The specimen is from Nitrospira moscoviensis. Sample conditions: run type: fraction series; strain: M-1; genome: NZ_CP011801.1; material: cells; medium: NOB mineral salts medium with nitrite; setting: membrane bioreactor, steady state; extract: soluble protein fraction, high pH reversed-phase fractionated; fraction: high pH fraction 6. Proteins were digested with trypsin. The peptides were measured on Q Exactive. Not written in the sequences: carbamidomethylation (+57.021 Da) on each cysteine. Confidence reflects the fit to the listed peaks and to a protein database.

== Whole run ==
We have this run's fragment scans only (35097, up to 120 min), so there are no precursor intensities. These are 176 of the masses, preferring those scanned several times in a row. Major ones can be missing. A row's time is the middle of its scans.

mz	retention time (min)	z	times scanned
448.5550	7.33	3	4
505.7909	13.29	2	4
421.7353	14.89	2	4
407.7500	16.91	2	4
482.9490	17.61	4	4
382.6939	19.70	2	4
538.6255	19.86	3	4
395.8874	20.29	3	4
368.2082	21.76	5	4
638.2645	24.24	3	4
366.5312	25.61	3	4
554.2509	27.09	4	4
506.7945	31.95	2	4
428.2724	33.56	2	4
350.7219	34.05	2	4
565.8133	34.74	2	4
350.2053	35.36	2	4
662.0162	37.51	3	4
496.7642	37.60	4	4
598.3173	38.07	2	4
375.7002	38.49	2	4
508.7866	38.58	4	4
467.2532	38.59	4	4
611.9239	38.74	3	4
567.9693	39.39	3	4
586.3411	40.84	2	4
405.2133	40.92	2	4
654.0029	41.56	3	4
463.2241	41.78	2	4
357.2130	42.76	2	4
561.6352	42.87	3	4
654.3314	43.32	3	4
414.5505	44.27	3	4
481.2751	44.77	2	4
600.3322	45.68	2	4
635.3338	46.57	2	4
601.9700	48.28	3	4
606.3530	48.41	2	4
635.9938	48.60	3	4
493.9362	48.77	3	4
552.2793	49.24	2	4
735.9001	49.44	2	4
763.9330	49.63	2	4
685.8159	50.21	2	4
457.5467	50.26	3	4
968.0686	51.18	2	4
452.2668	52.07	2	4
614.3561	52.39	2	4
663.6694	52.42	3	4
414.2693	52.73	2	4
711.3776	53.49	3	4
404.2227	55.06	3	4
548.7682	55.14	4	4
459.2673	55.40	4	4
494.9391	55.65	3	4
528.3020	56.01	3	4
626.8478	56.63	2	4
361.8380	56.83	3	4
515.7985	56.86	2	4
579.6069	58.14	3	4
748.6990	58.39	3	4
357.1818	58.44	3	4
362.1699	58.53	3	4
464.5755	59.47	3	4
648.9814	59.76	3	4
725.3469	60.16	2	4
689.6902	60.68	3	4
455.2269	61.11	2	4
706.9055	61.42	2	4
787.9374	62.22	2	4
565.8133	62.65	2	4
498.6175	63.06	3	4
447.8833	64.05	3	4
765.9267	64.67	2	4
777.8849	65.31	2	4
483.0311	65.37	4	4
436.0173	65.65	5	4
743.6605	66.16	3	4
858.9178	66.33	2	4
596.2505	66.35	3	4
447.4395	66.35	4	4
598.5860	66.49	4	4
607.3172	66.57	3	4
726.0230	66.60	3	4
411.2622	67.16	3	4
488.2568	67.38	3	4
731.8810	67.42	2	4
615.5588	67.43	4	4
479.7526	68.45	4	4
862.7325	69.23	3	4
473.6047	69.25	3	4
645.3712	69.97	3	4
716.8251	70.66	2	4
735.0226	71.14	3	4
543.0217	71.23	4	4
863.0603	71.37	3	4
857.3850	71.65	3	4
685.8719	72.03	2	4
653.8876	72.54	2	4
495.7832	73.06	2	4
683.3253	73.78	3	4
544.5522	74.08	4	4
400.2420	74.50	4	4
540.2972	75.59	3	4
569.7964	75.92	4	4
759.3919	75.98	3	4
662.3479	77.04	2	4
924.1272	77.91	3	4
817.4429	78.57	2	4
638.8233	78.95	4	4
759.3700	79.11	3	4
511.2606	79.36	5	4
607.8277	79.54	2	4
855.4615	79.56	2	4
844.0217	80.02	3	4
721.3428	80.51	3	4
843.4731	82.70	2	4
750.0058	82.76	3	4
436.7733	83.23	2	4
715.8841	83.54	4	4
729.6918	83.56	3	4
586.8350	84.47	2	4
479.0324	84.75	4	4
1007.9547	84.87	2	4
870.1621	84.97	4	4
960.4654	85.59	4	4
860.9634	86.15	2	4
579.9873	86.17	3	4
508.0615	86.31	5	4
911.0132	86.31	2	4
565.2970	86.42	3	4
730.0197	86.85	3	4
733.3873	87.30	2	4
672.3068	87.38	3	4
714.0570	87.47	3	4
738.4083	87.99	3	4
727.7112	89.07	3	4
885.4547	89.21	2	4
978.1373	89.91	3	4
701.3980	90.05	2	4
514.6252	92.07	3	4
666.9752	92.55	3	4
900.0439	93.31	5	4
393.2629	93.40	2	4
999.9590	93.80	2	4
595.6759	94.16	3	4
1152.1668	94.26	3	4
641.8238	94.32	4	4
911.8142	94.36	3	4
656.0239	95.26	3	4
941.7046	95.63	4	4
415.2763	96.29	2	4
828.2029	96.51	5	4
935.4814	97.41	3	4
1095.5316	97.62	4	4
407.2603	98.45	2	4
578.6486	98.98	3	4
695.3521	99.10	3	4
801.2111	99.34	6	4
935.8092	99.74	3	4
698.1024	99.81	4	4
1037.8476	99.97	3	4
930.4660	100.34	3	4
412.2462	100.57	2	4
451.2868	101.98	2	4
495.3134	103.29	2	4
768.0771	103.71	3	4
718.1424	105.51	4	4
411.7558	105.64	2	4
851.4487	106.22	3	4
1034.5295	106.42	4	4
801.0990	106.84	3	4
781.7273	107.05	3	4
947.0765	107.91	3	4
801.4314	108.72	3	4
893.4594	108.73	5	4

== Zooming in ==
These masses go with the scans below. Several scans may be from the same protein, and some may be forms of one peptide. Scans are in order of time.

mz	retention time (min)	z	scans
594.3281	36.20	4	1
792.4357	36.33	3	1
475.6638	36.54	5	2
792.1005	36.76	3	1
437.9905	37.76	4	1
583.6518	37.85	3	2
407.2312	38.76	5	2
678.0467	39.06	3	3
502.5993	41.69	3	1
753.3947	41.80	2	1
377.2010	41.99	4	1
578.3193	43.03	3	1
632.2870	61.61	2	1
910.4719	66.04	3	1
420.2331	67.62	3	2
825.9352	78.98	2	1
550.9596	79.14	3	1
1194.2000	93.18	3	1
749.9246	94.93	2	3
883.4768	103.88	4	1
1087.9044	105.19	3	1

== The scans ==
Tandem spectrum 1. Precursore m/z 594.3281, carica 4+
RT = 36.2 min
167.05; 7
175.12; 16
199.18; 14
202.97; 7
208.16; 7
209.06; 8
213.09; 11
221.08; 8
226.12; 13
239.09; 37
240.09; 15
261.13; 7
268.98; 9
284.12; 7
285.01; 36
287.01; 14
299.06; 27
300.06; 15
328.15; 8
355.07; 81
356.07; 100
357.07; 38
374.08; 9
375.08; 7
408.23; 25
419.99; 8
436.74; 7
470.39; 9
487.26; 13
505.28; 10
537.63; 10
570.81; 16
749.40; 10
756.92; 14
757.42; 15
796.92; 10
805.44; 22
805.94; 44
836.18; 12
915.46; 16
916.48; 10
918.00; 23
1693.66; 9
Proposed sequence: KPDAKPQPPFKPIDALNRGER (very likely, 90%)
Source protein: Uncharacterized protein (NITMOv2_0736, A0A0K2G984)
Ion assignments:
175.12	y1
408.23	y7(2+)
570.81	y10(2+)
749.40	y20(3+)
756.92	y13(2+)
757.42	y13(2+) 13C
796.92	y14-17(2+)
805.44	y14(2+)
918.00	y16(2+)

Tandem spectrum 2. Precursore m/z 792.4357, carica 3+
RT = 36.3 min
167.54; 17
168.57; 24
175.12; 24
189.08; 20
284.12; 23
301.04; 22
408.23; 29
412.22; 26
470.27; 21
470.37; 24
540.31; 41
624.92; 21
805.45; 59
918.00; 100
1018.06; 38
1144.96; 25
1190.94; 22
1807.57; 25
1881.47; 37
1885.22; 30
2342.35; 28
Proposed sequence: KPDAKPQPPFKPIDALNRGER picked at isotope +1 (very likely, 90%)
Source protein: Uncharacterized protein (NITMOv2_0736, A0A0K2G984)
Ion assignments:
175.12	y1
284.12	internal-PDA
408.23	y7(2+)
412.22	b4
470.27	internal-PPFK
540.31	b5
805.45	y14(2+)
918.00	y16(2+)

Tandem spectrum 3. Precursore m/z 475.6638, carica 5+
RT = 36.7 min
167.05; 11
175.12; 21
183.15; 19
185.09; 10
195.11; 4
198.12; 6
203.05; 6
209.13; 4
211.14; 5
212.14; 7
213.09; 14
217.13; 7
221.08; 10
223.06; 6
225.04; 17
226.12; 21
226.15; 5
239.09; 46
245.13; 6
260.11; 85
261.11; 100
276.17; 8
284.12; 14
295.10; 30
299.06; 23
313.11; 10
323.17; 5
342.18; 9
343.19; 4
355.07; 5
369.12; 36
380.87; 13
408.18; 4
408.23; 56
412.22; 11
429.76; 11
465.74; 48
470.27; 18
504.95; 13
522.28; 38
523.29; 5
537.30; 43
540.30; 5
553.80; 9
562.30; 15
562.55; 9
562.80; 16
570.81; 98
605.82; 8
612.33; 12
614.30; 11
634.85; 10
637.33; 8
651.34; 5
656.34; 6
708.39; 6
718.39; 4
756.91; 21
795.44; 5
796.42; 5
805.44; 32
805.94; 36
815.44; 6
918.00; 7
The same neutral mass as scan 1, at another charge. Recurring here: scan 1's y1, y7(2+), y10(2+), y13(2+), y14(2+) and y16(2+).
Proposed sequence: KPDAKPQPPFKPIDALNRGER (near certain, 99%)
Source protein: Uncharacterized protein (NITMOv2_0736, A0A0K2G984)
Ion assignments:
175.12	y1
183.15	internal-PI-28
185.09	internal-PD-28
195.11	internal-PP
198.12	internal-PQ-28
209.13	b2-17
211.14	internal-PI
213.09	internal-PD
217.13	internal-PF-28
226.12	internal-PQ
226.15	b2
245.13	internal-PF
276.17	internal-FK
284.12	internal-PDA
323.17	b3-18
342.18	internal-PPF
380.87	y10(3+)
408.23	y7(2+)
412.22	b4
465.74	y8(2+)
470.27	internal-PPFK
504.95	y13(3+)
522.28	y9(2+)
523.29	b5-17
537.30	y14(3+)
553.80	b10(2+)
562.30	y10-17(2+)
562.80	y10-17(2+) 13C
570.81	y10(2+)
612.33	y16(3+)
614.30	y5-17
634.85	y11(2+)
637.33	internal-PDAKPQ
708.39	y12(2+)
756.91	y13(2+)
805.44	y14(2+)
805.94	y14(2+) 13C
815.44	y7
918.00	y16(2+)

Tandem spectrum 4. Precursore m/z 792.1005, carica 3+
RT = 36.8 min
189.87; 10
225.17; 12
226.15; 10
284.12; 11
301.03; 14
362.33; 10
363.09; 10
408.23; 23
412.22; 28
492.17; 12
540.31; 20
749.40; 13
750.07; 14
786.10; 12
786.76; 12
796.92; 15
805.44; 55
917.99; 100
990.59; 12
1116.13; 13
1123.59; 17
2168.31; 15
Same neutral mass as scan 3, in a different charge state and at about the same time. Recurring here: that scan's b2, b4, y7(2+), y14(2+) and y16(2+).
Proposed sequence: KPDAKPQPPFKPIDALNRGER (very likely, 90%)
Source protein: Uncharacterized protein (NITMOv2_0736, A0A0K2G984)
Ion assignments:
226.15	b2
284.12	internal-PDA
408.23	y7(2+)
412.22	b4
540.31	b5
749.40	y20(3+)
786.10	prec-18(3+)
796.92	y14-17(2+)
805.44	y14(2+)
917.99	y16(2+)
1123.59	y20(2+)

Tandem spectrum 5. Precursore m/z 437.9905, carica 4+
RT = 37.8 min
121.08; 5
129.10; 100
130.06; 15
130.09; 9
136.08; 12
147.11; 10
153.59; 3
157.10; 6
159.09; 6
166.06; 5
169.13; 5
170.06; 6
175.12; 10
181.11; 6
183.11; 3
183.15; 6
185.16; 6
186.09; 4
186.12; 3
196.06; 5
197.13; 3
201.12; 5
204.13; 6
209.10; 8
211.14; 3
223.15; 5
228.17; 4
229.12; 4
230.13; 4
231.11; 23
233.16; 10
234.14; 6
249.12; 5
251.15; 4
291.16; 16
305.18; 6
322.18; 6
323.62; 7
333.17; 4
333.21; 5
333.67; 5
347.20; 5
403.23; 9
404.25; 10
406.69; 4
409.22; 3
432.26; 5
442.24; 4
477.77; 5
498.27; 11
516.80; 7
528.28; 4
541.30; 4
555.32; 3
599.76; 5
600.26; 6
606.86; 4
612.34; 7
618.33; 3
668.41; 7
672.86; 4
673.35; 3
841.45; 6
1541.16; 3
Proposed sequence: VKLDNGHM[+15.9949]ILAHISGK (very likely, 90%)
Source protein: Translation initiation factor IF-1 (infA, A0A0K2GAM5)
Ion assignments:
129.10	y1-18
130.09	y1-17
147.11	y1
181.11	y5(3+)
186.12	y2-18
204.13	y2
211.14	b2-17
228.17	b2
291.16	y3
404.25	y4
541.30	y5
612.34	y6
673.35	b12(2+)
Another precursor seems to contribute: EFGVAHLIHSAK (3+), giving y3 305.18, y4 442.24, y5 555.32, y6 668.41

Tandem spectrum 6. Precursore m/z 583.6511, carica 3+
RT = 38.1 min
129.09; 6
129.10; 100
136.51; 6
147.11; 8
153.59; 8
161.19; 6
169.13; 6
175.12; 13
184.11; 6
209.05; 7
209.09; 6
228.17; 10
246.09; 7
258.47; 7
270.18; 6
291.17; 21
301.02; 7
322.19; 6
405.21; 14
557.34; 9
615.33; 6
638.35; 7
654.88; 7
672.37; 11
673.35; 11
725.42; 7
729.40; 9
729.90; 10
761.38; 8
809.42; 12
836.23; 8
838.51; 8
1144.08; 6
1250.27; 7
Same neutral mass as scan 5, in a different charge state and at about the same time. Recurring here: scan 5's b2, b12(2+), y1 and y3.
Proposed sequence: VKLDNGHM[+15.9949]ILAHISGK (very likely, 90%)
Source protein: Translation initiation factor IF-1 (infA, A0A0K2GAM5)
Ion assignments:
129.10	y1-18
147.11	y1
228.17	b2
291.17	y3
322.19	internal-LAH
673.35	b12(2+)
725.42	y7
729.40	y14-64(2+)
729.90	b13(2+)
761.38	y14(2+)
838.51	y8

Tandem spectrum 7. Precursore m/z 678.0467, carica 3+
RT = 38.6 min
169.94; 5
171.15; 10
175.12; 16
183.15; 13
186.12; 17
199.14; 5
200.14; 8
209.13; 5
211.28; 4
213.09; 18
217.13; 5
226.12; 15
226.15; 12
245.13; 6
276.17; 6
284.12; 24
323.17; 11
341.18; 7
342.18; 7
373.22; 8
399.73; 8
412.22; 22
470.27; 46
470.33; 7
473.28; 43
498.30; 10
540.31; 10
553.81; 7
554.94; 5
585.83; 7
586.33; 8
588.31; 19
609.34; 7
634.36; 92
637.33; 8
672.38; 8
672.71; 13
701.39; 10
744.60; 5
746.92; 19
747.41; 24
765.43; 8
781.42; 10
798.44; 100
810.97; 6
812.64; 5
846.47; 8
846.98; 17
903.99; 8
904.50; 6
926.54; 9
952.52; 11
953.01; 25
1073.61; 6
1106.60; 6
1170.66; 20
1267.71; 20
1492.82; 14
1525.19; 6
Relative to scan 4, this peptide measures about 342.16 Da lighter. The peaks in common include scan 4's b2, b4 and b5. Shifted by that mass, divided by the ion's charge: that scan's y14(2+) to 634.36 (y11(2+) here), y16(2+) to 746.92 (y13(2+) here), y20(2+) to 952.52 (y17(2+) here).
Proposed sequence: KPDAKPQPPFKPIDALNR (near certain, 99%)
Source protein: Uncharacterized protein (NITMOv2_0736, A0A0K2G984)
Ion assignments:
175.12	y1
200.14	internal-AK
209.13	b2-17
213.09	internal-PD
217.13	internal-PF-28
226.12	internal-PQ
226.15	b2
245.13	internal-PF
276.17	internal-FK
284.12	internal-PDA
323.17	b3-18
341.18	b3
342.18	internal-PPF
373.22	internal-PFK
399.73	y7(2+)
412.22	b4
470.27	internal-PPFK
473.28	y4
540.31	b5
553.81	b10(2+)
585.83	y10(2+)
586.33	y10(2+) 13C
588.31	y5
609.34	b11-17(2+)
634.36	y11(2+)
637.33	internal-PDAKPQ
672.38	prec-17(3+)
672.71	prec-17(3+) 13C
701.39	y6
746.92	y13(2+)
747.41	b7-18
765.43	b7
781.42	y7-17
798.44	y7
810.97	y14(2+)
846.47	y15(2+)
903.99	y16(2+)
926.54	y8
952.52	y17(2+)
1073.61	y9
1106.60	b10
1170.66	y10
1267.71	y11
1492.82	y13

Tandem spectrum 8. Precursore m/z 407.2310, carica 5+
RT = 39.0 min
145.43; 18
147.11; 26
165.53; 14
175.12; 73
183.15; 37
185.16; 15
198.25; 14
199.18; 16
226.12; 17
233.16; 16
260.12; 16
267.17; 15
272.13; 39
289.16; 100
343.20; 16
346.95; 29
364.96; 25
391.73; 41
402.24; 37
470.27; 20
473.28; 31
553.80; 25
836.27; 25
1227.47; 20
The same neutral mass as scan 7, at another charge and at about the same time. Recurring here: that scan's b10(2+), y1 and y4.
Proposed sequence: KPDAKPQPPFKPIDALNR (very likely, 90%)
Source protein: Uncharacterized protein (NITMOv2_0736, A0A0K2G984)
Ion assignments:
175.12	y1
226.12	internal-PQ
272.13	y2-17
289.16	y2
402.24	y3
473.28	y4
553.80	b10(2+)

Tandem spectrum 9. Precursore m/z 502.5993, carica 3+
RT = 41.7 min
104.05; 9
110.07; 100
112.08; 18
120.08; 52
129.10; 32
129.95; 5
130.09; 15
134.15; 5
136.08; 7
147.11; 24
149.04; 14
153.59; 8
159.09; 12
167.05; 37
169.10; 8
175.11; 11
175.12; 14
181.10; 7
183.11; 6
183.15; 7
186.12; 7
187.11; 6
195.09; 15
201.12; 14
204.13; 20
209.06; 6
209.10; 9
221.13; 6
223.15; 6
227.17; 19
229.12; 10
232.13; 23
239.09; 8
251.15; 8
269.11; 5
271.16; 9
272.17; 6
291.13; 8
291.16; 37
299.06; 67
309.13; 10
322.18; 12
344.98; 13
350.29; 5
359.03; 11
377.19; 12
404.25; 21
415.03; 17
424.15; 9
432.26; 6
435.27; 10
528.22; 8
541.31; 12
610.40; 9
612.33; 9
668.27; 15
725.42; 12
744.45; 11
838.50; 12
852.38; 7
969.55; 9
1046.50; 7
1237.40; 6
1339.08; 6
Relative to scan 6, the neutral mass is about 243.16 Da lighter. The peaks in common include scan 6's y1, y3, y7 and y8.
Proposed sequence: LDNGHMILAHISGK (near certain, 99%)
Source protein: Translation initiation factor IF-1 (infA, A0A0K2GAM5)
Ion assignments:
104.05	Imm-M
110.07	Imm-H
129.10	y1-18
130.09	y1-17
147.11	y1
186.12	y2-18
187.11	y2-17
201.12	a2
204.13	y2
229.12	b2
271.16	y5(2+)
291.16	y3
309.13	internal-NGH
322.18	internal-LAH
404.25	y4
424.15	internal-DNGH
435.27	internal-ILAH
541.31	y5
612.33	y6
668.27	b6
725.42	y7
838.50	y8
969.55	y9

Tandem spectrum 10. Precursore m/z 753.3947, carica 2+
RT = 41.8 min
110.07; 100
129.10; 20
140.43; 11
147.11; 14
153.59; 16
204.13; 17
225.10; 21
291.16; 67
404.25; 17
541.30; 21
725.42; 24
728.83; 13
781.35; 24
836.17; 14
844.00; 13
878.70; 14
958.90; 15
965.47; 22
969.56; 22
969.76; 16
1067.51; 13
The same neutral mass as scan 9, in a different charge state and at about the same time. Shared peaks include that scan's y1, y2, y3, y4, y5, y7 and y9.
Proposed sequence: LDNGHMILAHISGK (near certain, 99%)
Source protein: Translation initiation factor IF-1 (infA, A0A0K2GAM5)
Ion assignments:
110.07	Imm-H
129.10	y1-18
147.11	y1
204.13	y2
291.16	y3
404.25	y4
541.30	y5
725.42	y7
781.35	b7
965.47	b9
969.56	y9

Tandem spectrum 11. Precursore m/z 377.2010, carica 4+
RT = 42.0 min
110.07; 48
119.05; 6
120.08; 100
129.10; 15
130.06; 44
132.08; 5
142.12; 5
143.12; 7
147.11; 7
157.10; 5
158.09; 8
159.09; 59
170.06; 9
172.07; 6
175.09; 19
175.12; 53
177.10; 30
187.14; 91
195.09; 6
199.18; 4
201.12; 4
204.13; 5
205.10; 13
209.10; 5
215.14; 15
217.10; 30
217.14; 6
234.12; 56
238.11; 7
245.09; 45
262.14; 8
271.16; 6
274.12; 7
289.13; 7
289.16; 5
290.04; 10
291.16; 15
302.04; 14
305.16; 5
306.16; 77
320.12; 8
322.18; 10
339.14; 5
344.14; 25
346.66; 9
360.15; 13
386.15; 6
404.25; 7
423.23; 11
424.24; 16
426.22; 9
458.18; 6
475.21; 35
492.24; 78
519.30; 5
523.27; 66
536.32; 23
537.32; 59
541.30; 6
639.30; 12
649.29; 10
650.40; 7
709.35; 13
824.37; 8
The same neutral mass as scan 10, in a different charge state and at about the same time. Recurring here: scan 10's y1, y2, y3, y4 and y5.
Proposed sequence: LDNGHMILAHISGK (very likely, 90%)
Source protein: Translation initiation factor IF-1 (infA, A0A0K2GAM5)
Ion assignments:
110.07	Imm-H
129.10	y1-18
147.11	y1
201.12	a2
204.13	y2
271.16	y5(2+)
291.16	y3
404.25	y4
541.30	y5

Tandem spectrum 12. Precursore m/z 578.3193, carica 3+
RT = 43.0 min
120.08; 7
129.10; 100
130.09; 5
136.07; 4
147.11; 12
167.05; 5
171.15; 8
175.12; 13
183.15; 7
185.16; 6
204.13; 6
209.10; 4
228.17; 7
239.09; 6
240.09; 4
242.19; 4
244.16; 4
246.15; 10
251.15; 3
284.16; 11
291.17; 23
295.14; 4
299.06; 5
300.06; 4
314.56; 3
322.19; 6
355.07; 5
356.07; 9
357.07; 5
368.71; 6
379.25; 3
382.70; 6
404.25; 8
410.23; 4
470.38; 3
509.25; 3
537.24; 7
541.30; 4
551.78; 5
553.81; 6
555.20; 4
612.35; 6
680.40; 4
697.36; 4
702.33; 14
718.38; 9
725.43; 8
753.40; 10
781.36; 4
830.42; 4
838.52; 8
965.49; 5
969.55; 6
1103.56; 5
Against scan 6, the neutral mass is about 16.00 Da lighter. The peaks in common include that scan's b2, y1, y3, y7 and y8. Shifted by that mass, divided by the ion's charge: scan 6's y14(2+) to 753.40.
Proposed sequence: VKLDNGHMILAHISGK (near certain, 99%)
Source protein: Translation initiation factor IF-1 (infA, A0A0K2GAM5)
Ion assignments:
129.10	y1-18
130.09	y1-17
147.11	y1
204.13	y2
228.17	b2
291.17	y3
322.19	internal-LAH
382.70	b7(2+)
404.25	y4
541.30	y5
553.81	y10(2+)
612.35	y6
725.43	y7
753.40	y14(2+)
838.52	y8
969.55	y9

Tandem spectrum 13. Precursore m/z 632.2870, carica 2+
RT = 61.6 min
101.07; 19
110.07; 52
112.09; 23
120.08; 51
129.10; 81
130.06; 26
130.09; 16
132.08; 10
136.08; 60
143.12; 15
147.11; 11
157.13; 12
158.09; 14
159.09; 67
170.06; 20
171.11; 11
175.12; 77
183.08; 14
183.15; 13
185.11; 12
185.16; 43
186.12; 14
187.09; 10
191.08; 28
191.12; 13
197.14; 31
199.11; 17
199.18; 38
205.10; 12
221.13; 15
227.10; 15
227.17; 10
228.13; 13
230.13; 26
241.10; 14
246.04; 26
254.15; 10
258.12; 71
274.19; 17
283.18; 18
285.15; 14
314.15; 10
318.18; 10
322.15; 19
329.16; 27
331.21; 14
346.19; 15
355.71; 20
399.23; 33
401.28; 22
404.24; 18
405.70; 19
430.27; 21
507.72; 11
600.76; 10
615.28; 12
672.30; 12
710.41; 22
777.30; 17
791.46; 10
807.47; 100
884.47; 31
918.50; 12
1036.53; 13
Proposed sequence: no peptide assigned

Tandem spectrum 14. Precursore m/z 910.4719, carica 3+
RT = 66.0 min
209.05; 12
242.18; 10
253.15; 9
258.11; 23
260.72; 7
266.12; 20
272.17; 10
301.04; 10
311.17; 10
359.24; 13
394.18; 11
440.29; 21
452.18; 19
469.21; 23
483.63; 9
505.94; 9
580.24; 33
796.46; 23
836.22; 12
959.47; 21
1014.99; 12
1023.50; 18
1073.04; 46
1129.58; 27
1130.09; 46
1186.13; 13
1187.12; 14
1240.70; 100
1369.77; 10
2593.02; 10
Proposed sequence: EGAVLIVQGGCIESTGRPSQTVEALR picked at isotope +2 (very likely, 90%)
Source protein: Phenylalanine--tRNA ligase alpha subunit (pheS, A0A0K2G826)
Ion assignments:
258.11	b3
359.24	y3
959.47	y18(2+)
1014.99	y19-17(2+)
1023.50	y19(2+)
1073.04	y20(2+)
1129.58	y21(2+)
1130.09	y21(2+) 13C
1186.13	y22(2+)

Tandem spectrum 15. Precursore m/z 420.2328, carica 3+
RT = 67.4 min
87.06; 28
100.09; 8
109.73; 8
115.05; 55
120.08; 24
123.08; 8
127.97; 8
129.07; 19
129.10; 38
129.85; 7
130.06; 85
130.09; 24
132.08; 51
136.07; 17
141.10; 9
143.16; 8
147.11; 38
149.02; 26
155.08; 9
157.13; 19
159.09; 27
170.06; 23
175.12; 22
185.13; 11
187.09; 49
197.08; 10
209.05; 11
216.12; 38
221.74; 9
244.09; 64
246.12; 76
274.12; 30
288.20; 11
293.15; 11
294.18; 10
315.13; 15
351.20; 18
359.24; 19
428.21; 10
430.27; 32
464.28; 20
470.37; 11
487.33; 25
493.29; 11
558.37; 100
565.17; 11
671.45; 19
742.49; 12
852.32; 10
Proposed sequence: SWAGDALAALRK (near certain, 99%)
Source protein: Uncharacterized protein (NITMOv2_1932, A0A0K2GBK6)
Ion assignments:
129.10	y1-18
130.09	y1-17
147.11	y1
159.09	Imm-W
244.09	internal-AGD
246.12	a2
274.12	b2
315.13	internal-AGDA
487.33	y4
493.29	y10(2+)
558.37	y5
671.45	y6
742.49	y7

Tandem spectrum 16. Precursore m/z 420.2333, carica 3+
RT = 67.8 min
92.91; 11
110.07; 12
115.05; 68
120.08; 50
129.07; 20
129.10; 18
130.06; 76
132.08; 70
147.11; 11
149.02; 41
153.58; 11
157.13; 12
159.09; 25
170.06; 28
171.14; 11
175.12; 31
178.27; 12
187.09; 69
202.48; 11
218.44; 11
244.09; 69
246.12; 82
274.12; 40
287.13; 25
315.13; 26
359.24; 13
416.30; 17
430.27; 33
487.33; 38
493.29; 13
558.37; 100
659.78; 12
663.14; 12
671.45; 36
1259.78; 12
Same precursor as scan 15 and at about the same time. Shared peaks include scan 15's b2, y1, y4, y5, y6 and y10(2+).
Proposed sequence: SWAGDALAALRK (near certain, 99%)
Source protein: Uncharacterized protein (NITMOv2_1932, A0A0K2GBK6)
Ion assignments:
129.10	y1-18
147.11	y1
159.09	Imm-W
244.09	internal-AGD
246.12	a2
274.12	b2
315.13	internal-AGDA
416.30	y3
487.33	y4
493.29	y10(2+)
558.37	y5
671.45	y6

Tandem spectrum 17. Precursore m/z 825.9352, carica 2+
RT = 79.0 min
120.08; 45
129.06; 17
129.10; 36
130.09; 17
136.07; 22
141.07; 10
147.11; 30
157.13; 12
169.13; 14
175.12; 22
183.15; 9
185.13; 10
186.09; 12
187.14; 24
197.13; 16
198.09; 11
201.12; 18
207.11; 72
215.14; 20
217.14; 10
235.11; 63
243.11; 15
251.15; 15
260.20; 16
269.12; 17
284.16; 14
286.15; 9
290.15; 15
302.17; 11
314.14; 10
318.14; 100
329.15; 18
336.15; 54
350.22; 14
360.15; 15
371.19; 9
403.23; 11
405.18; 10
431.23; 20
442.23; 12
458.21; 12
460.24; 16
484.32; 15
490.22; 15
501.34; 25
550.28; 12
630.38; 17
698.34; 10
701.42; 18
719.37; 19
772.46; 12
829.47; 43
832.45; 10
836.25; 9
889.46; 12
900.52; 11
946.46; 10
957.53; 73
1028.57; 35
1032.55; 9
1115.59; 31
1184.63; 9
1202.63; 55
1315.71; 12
Proposed sequence: SFTLSSAGAGAAEQLLK (near certain, 99%)
Source protein: Phenylalanine--tRNA ligase alpha subunit (pheS, A0A0K2G826)
Ion assignments:
120.08	Imm-F
129.06	internal-AG
129.10	y1-18
130.09	y1-17
147.11	y1
186.09	internal-GAG
187.14	internal-TL-28
197.13	internal-TL-18
201.12	internal-LS
207.11	a2
215.14	internal-TL
235.11	b2
260.20	y2
284.16	internal-TLS-18
302.17	internal-TLS
318.14	b3-18
329.15	internal-AEQ
336.15	b3
371.19	internal-EQL
431.23	b4-18
442.23	internal-AEQL
501.34	y4
630.38	y5
701.42	y6
772.46	y7
829.47	y8
900.52	y9
957.53	y10
1028.57	y11
1115.59	y12
1202.63	y13
1315.71	y14

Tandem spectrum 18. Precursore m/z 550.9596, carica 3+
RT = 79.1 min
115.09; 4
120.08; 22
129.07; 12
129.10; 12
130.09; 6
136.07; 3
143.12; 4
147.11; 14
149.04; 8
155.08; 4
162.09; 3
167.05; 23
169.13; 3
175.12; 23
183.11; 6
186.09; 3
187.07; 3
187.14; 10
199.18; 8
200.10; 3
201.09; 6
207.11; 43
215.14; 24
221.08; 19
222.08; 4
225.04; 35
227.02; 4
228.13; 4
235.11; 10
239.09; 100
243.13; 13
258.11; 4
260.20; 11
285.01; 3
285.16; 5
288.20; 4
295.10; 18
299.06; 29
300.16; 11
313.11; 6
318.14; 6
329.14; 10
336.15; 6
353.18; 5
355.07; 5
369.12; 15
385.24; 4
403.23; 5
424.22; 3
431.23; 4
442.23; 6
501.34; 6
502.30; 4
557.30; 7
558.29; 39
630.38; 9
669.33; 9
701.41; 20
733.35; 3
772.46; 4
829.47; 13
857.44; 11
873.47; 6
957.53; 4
Same neutral mass as scan 17, at another charge and at about the same time. Recurring here: scan 17's y1, y2, y4, y5, y6, y7, y8 and y10.
Proposed sequence: SFTLSSAGAGAAEQLLK (near certain, 99%)
Source protein: Phenylalanine--tRNA ligase alpha subunit (pheS, A0A0K2G826)
Ion assignments:
120.08	Imm-F
129.10	y1-18
130.09	y1-17
147.11	y1
186.09	internal-GAG
187.14	y3(2+)
200.10	internal-AGA
207.11	a2
235.11	b2
260.20	y2
318.14	b3-18
329.14	internal-AEQ
336.15	b3
431.23	b4-18
442.23	internal-AEQL
501.34	y4
630.38	y5
701.41	y6
733.35	b8-18
772.46	y7
829.47	y8
957.53	y10

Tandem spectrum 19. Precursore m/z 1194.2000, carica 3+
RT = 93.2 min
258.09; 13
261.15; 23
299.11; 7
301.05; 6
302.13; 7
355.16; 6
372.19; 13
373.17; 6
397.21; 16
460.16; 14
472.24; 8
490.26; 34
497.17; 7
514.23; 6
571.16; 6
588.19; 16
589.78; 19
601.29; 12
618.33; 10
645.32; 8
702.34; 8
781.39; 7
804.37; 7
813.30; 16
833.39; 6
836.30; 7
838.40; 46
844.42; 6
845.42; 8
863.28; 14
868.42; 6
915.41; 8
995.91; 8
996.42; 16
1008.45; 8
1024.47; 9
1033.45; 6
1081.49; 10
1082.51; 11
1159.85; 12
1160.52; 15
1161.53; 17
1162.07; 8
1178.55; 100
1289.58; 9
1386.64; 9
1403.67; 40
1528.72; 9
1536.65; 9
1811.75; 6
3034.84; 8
Proposed sequence: no reliable match

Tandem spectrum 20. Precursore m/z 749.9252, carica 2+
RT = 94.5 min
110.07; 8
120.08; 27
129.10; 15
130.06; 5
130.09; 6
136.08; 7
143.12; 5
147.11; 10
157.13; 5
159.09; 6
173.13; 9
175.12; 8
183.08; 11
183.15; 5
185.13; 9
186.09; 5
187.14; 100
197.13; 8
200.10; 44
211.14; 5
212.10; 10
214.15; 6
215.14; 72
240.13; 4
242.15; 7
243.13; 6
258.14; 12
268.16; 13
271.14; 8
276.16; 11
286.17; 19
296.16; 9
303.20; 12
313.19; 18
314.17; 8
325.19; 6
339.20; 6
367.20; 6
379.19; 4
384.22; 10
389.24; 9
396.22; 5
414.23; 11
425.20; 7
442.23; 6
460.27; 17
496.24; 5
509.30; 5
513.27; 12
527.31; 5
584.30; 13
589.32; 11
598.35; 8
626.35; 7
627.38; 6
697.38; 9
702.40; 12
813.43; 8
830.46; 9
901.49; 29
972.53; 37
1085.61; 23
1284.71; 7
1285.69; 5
Proposed sequence: TLAQLAAQLEAIEK (near certain, 99%)
Source protein: Uncharacterized protein (NITMOv2_0736, A0A0K2G984)
Ion assignments:
129.10	y1-18
130.09	y1-17
147.11	y1
157.13	internal-LA-28
185.13	internal-LA
187.14	a2
197.13	b2-18
200.10	internal-AQ
214.15	internal-QL-28
215.14	b2
242.15	internal-QL
258.14	y2-18
268.16	b3-18
271.14	internal-AAQ
276.16	y2
286.17	b3
296.16	internal-LEA-18
313.19	internal-LAQ
314.17	internal-LEA
384.22	internal-AQLA
389.24	y3
396.22	b4-18
414.23	b4
442.23	internal-AQLE
460.27	y4
509.30	b5-18
527.31	b5
589.32	y5
702.40	y6
813.43	y7-17
830.46	y7
901.49	y8
972.53	y9
1085.61	y10
1284.71	y12

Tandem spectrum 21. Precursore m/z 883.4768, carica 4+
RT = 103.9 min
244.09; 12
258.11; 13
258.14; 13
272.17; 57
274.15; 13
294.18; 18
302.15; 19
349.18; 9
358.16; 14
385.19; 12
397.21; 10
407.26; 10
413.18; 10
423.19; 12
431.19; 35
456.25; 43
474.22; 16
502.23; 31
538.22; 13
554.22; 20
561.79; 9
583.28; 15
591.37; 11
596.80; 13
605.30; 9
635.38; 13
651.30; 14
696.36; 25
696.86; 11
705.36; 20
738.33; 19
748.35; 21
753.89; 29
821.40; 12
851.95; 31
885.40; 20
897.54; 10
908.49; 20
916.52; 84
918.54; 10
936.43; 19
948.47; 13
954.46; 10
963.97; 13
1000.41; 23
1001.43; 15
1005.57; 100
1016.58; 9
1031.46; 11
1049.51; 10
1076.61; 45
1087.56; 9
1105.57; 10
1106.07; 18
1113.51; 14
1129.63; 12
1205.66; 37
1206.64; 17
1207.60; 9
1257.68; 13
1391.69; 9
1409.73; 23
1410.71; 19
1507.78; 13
Proposed sequence: LRADPHGFLDSVTPPVILDEVQNVPEVFGLVR picked at isotope +2 (very likely, 90%)
Source protein: ATPase (AAA+ superfamily) (NITMOv2_3901, A0A0K2GH46)
Ion assignments:
294.18	internal-PPV
358.16	internal-LDE
407.26	internal-PPVI
456.25	b4
561.79	b10(2+)
591.37	y5
596.80	b11-17(2+)
605.30	b11(2+)
696.36	b13-18(2+)
696.86	b13-17(2+)
705.36	b13(2+)
753.89	b14(2+)
851.95	b16(2+)
908.49	b17(2+)
916.52	y8
1129.63	y10
1257.68	y11
1391.69	b13-18
1409.73	b13

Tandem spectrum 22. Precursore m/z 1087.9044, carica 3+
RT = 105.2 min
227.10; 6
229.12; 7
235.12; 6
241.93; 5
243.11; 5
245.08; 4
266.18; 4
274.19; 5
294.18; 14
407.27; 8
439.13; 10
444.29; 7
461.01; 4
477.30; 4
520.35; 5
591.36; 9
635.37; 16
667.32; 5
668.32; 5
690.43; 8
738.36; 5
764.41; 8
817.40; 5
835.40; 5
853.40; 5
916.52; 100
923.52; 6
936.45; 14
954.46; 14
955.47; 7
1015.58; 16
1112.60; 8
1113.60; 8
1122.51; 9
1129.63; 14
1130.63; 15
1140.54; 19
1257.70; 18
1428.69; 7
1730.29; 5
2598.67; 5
Proposed sequence: ADPHGFLDSVTPPVILDEVQNVPEVFGLVR picked at isotope +2 (very likely, 90%)
Source protein: ATPase (AAA+ superfamily) (NITMOv2_3901, A0A0K2GH46)
Ion assignments:
227.10	internal-PE
229.12	internal-LD
243.11	internal-QN
245.08	internal-DE
274.19	y2
294.18	internal-PPV
407.27	internal-PPVI
444.29	y4
520.35	internal-PPVIL
591.36	y5
635.37	internal-PPVILD
667.32	internal-PHGFLD
690.43	y6
738.36	b7
853.40	b8
916.52	y8
1015.58	y9
1112.60	y10-17
1113.60	y10-17 13C
1122.51	b11-18
1129.63	y10
1130.63	y10 13C
1140.54	b11
1257.70	y11
1428.69	b27-17(2+)

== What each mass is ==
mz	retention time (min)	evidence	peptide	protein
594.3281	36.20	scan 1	KPDAKPQPPFKPIDALNRGER	Uncharacterized protein (A0A0K2G984)
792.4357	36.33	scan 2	KPDAKPQPPFKPIDALNRGER picked at isotope +1	Uncharacterized protein (A0A0K2G984)
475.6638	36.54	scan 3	KPDAKPQPPFKPIDALNRGER	Uncharacterized protein (A0A0K2G984)
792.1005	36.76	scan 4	KPDAKPQPPFKPIDALNRGER	Uncharacterized protein (A0A0K2G984)
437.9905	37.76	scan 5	VKLDNGHM[+15.9949]ILAHISGK	infA
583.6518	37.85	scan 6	VKLDNGHM[+15.9949]ILAHISGK	infA
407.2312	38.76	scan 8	KPDAKPQPPFKPIDALNR	Uncharacterized protein (A0A0K2G984)
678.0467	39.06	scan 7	KPDAKPQPPFKPIDALNR	Uncharacterized protein (A0A0K2G984)
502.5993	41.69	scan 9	LDNGHMILAHISGK	infA
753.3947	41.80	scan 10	LDNGHMILAHISGK	infA
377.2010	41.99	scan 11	LDNGHMILAHISGK	infA
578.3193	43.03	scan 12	VKLDNGHMILAHISGK	infA
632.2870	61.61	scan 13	unlabelled	-
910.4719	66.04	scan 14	EGAVLIVQGGCIESTGRPSQTVEALR picked at isotope +2	pheS
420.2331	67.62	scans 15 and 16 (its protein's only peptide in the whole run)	SWAGDALAALRK	Uncharacterized protein (A0A0K2GBK6) (rests on one peptide)
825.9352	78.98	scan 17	SFTLSSAGAGAAEQLLK	pheS
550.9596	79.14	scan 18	SFTLSSAGAGAAEQLLK	pheS
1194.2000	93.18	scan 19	unlabelled	-
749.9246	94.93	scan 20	TLAQLAAQLEAIEK	Uncharacterized protein (A0A0K2G984)
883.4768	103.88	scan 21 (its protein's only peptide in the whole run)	LRADPHGFLDSVTPPVILDEVQNVPEVFGLVR picked at isotope +2	ATPase (AAA+ superfamily) (A0A0K2GH46) (rests on one peptide)
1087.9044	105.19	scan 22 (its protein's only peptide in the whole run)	ADPHGFLDSVTPPVILDEVQNVPEVFGLVR picked at isotope +2	ATPase (AAA+ superfamily) (A0A0K2GH46) (rests on one peptide)

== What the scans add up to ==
- Scans 1, 2, 3, 4, 7, 8 and 20: 3 peptides of Uncharacterized protein (NITMOv2_0736, A0A0K2G984). These scans cover residues 263-297 of its 323 residues.
- Scans 5, 6, 9, 10, 11 and 12: 2 peptides of Translation initiation factor IF-1 (infA, A0A0K2GAM5). These scans cover residues 24-39 of its 72 residues.
- Scans 14, 17 and 18: 2 peptides of Phenylalanine--tRNA ligase alpha subunit (pheS, A0A0K2G826). These scans cover residues 129-154 and 201-217 of its 521 residues.
- Scans 21 and 22: 2 peptides of ATPase (AAA+ superfamily) (NITMOv2_3901, A0A0K2GH46). These scans cover residues 57-88 of its 390 residues.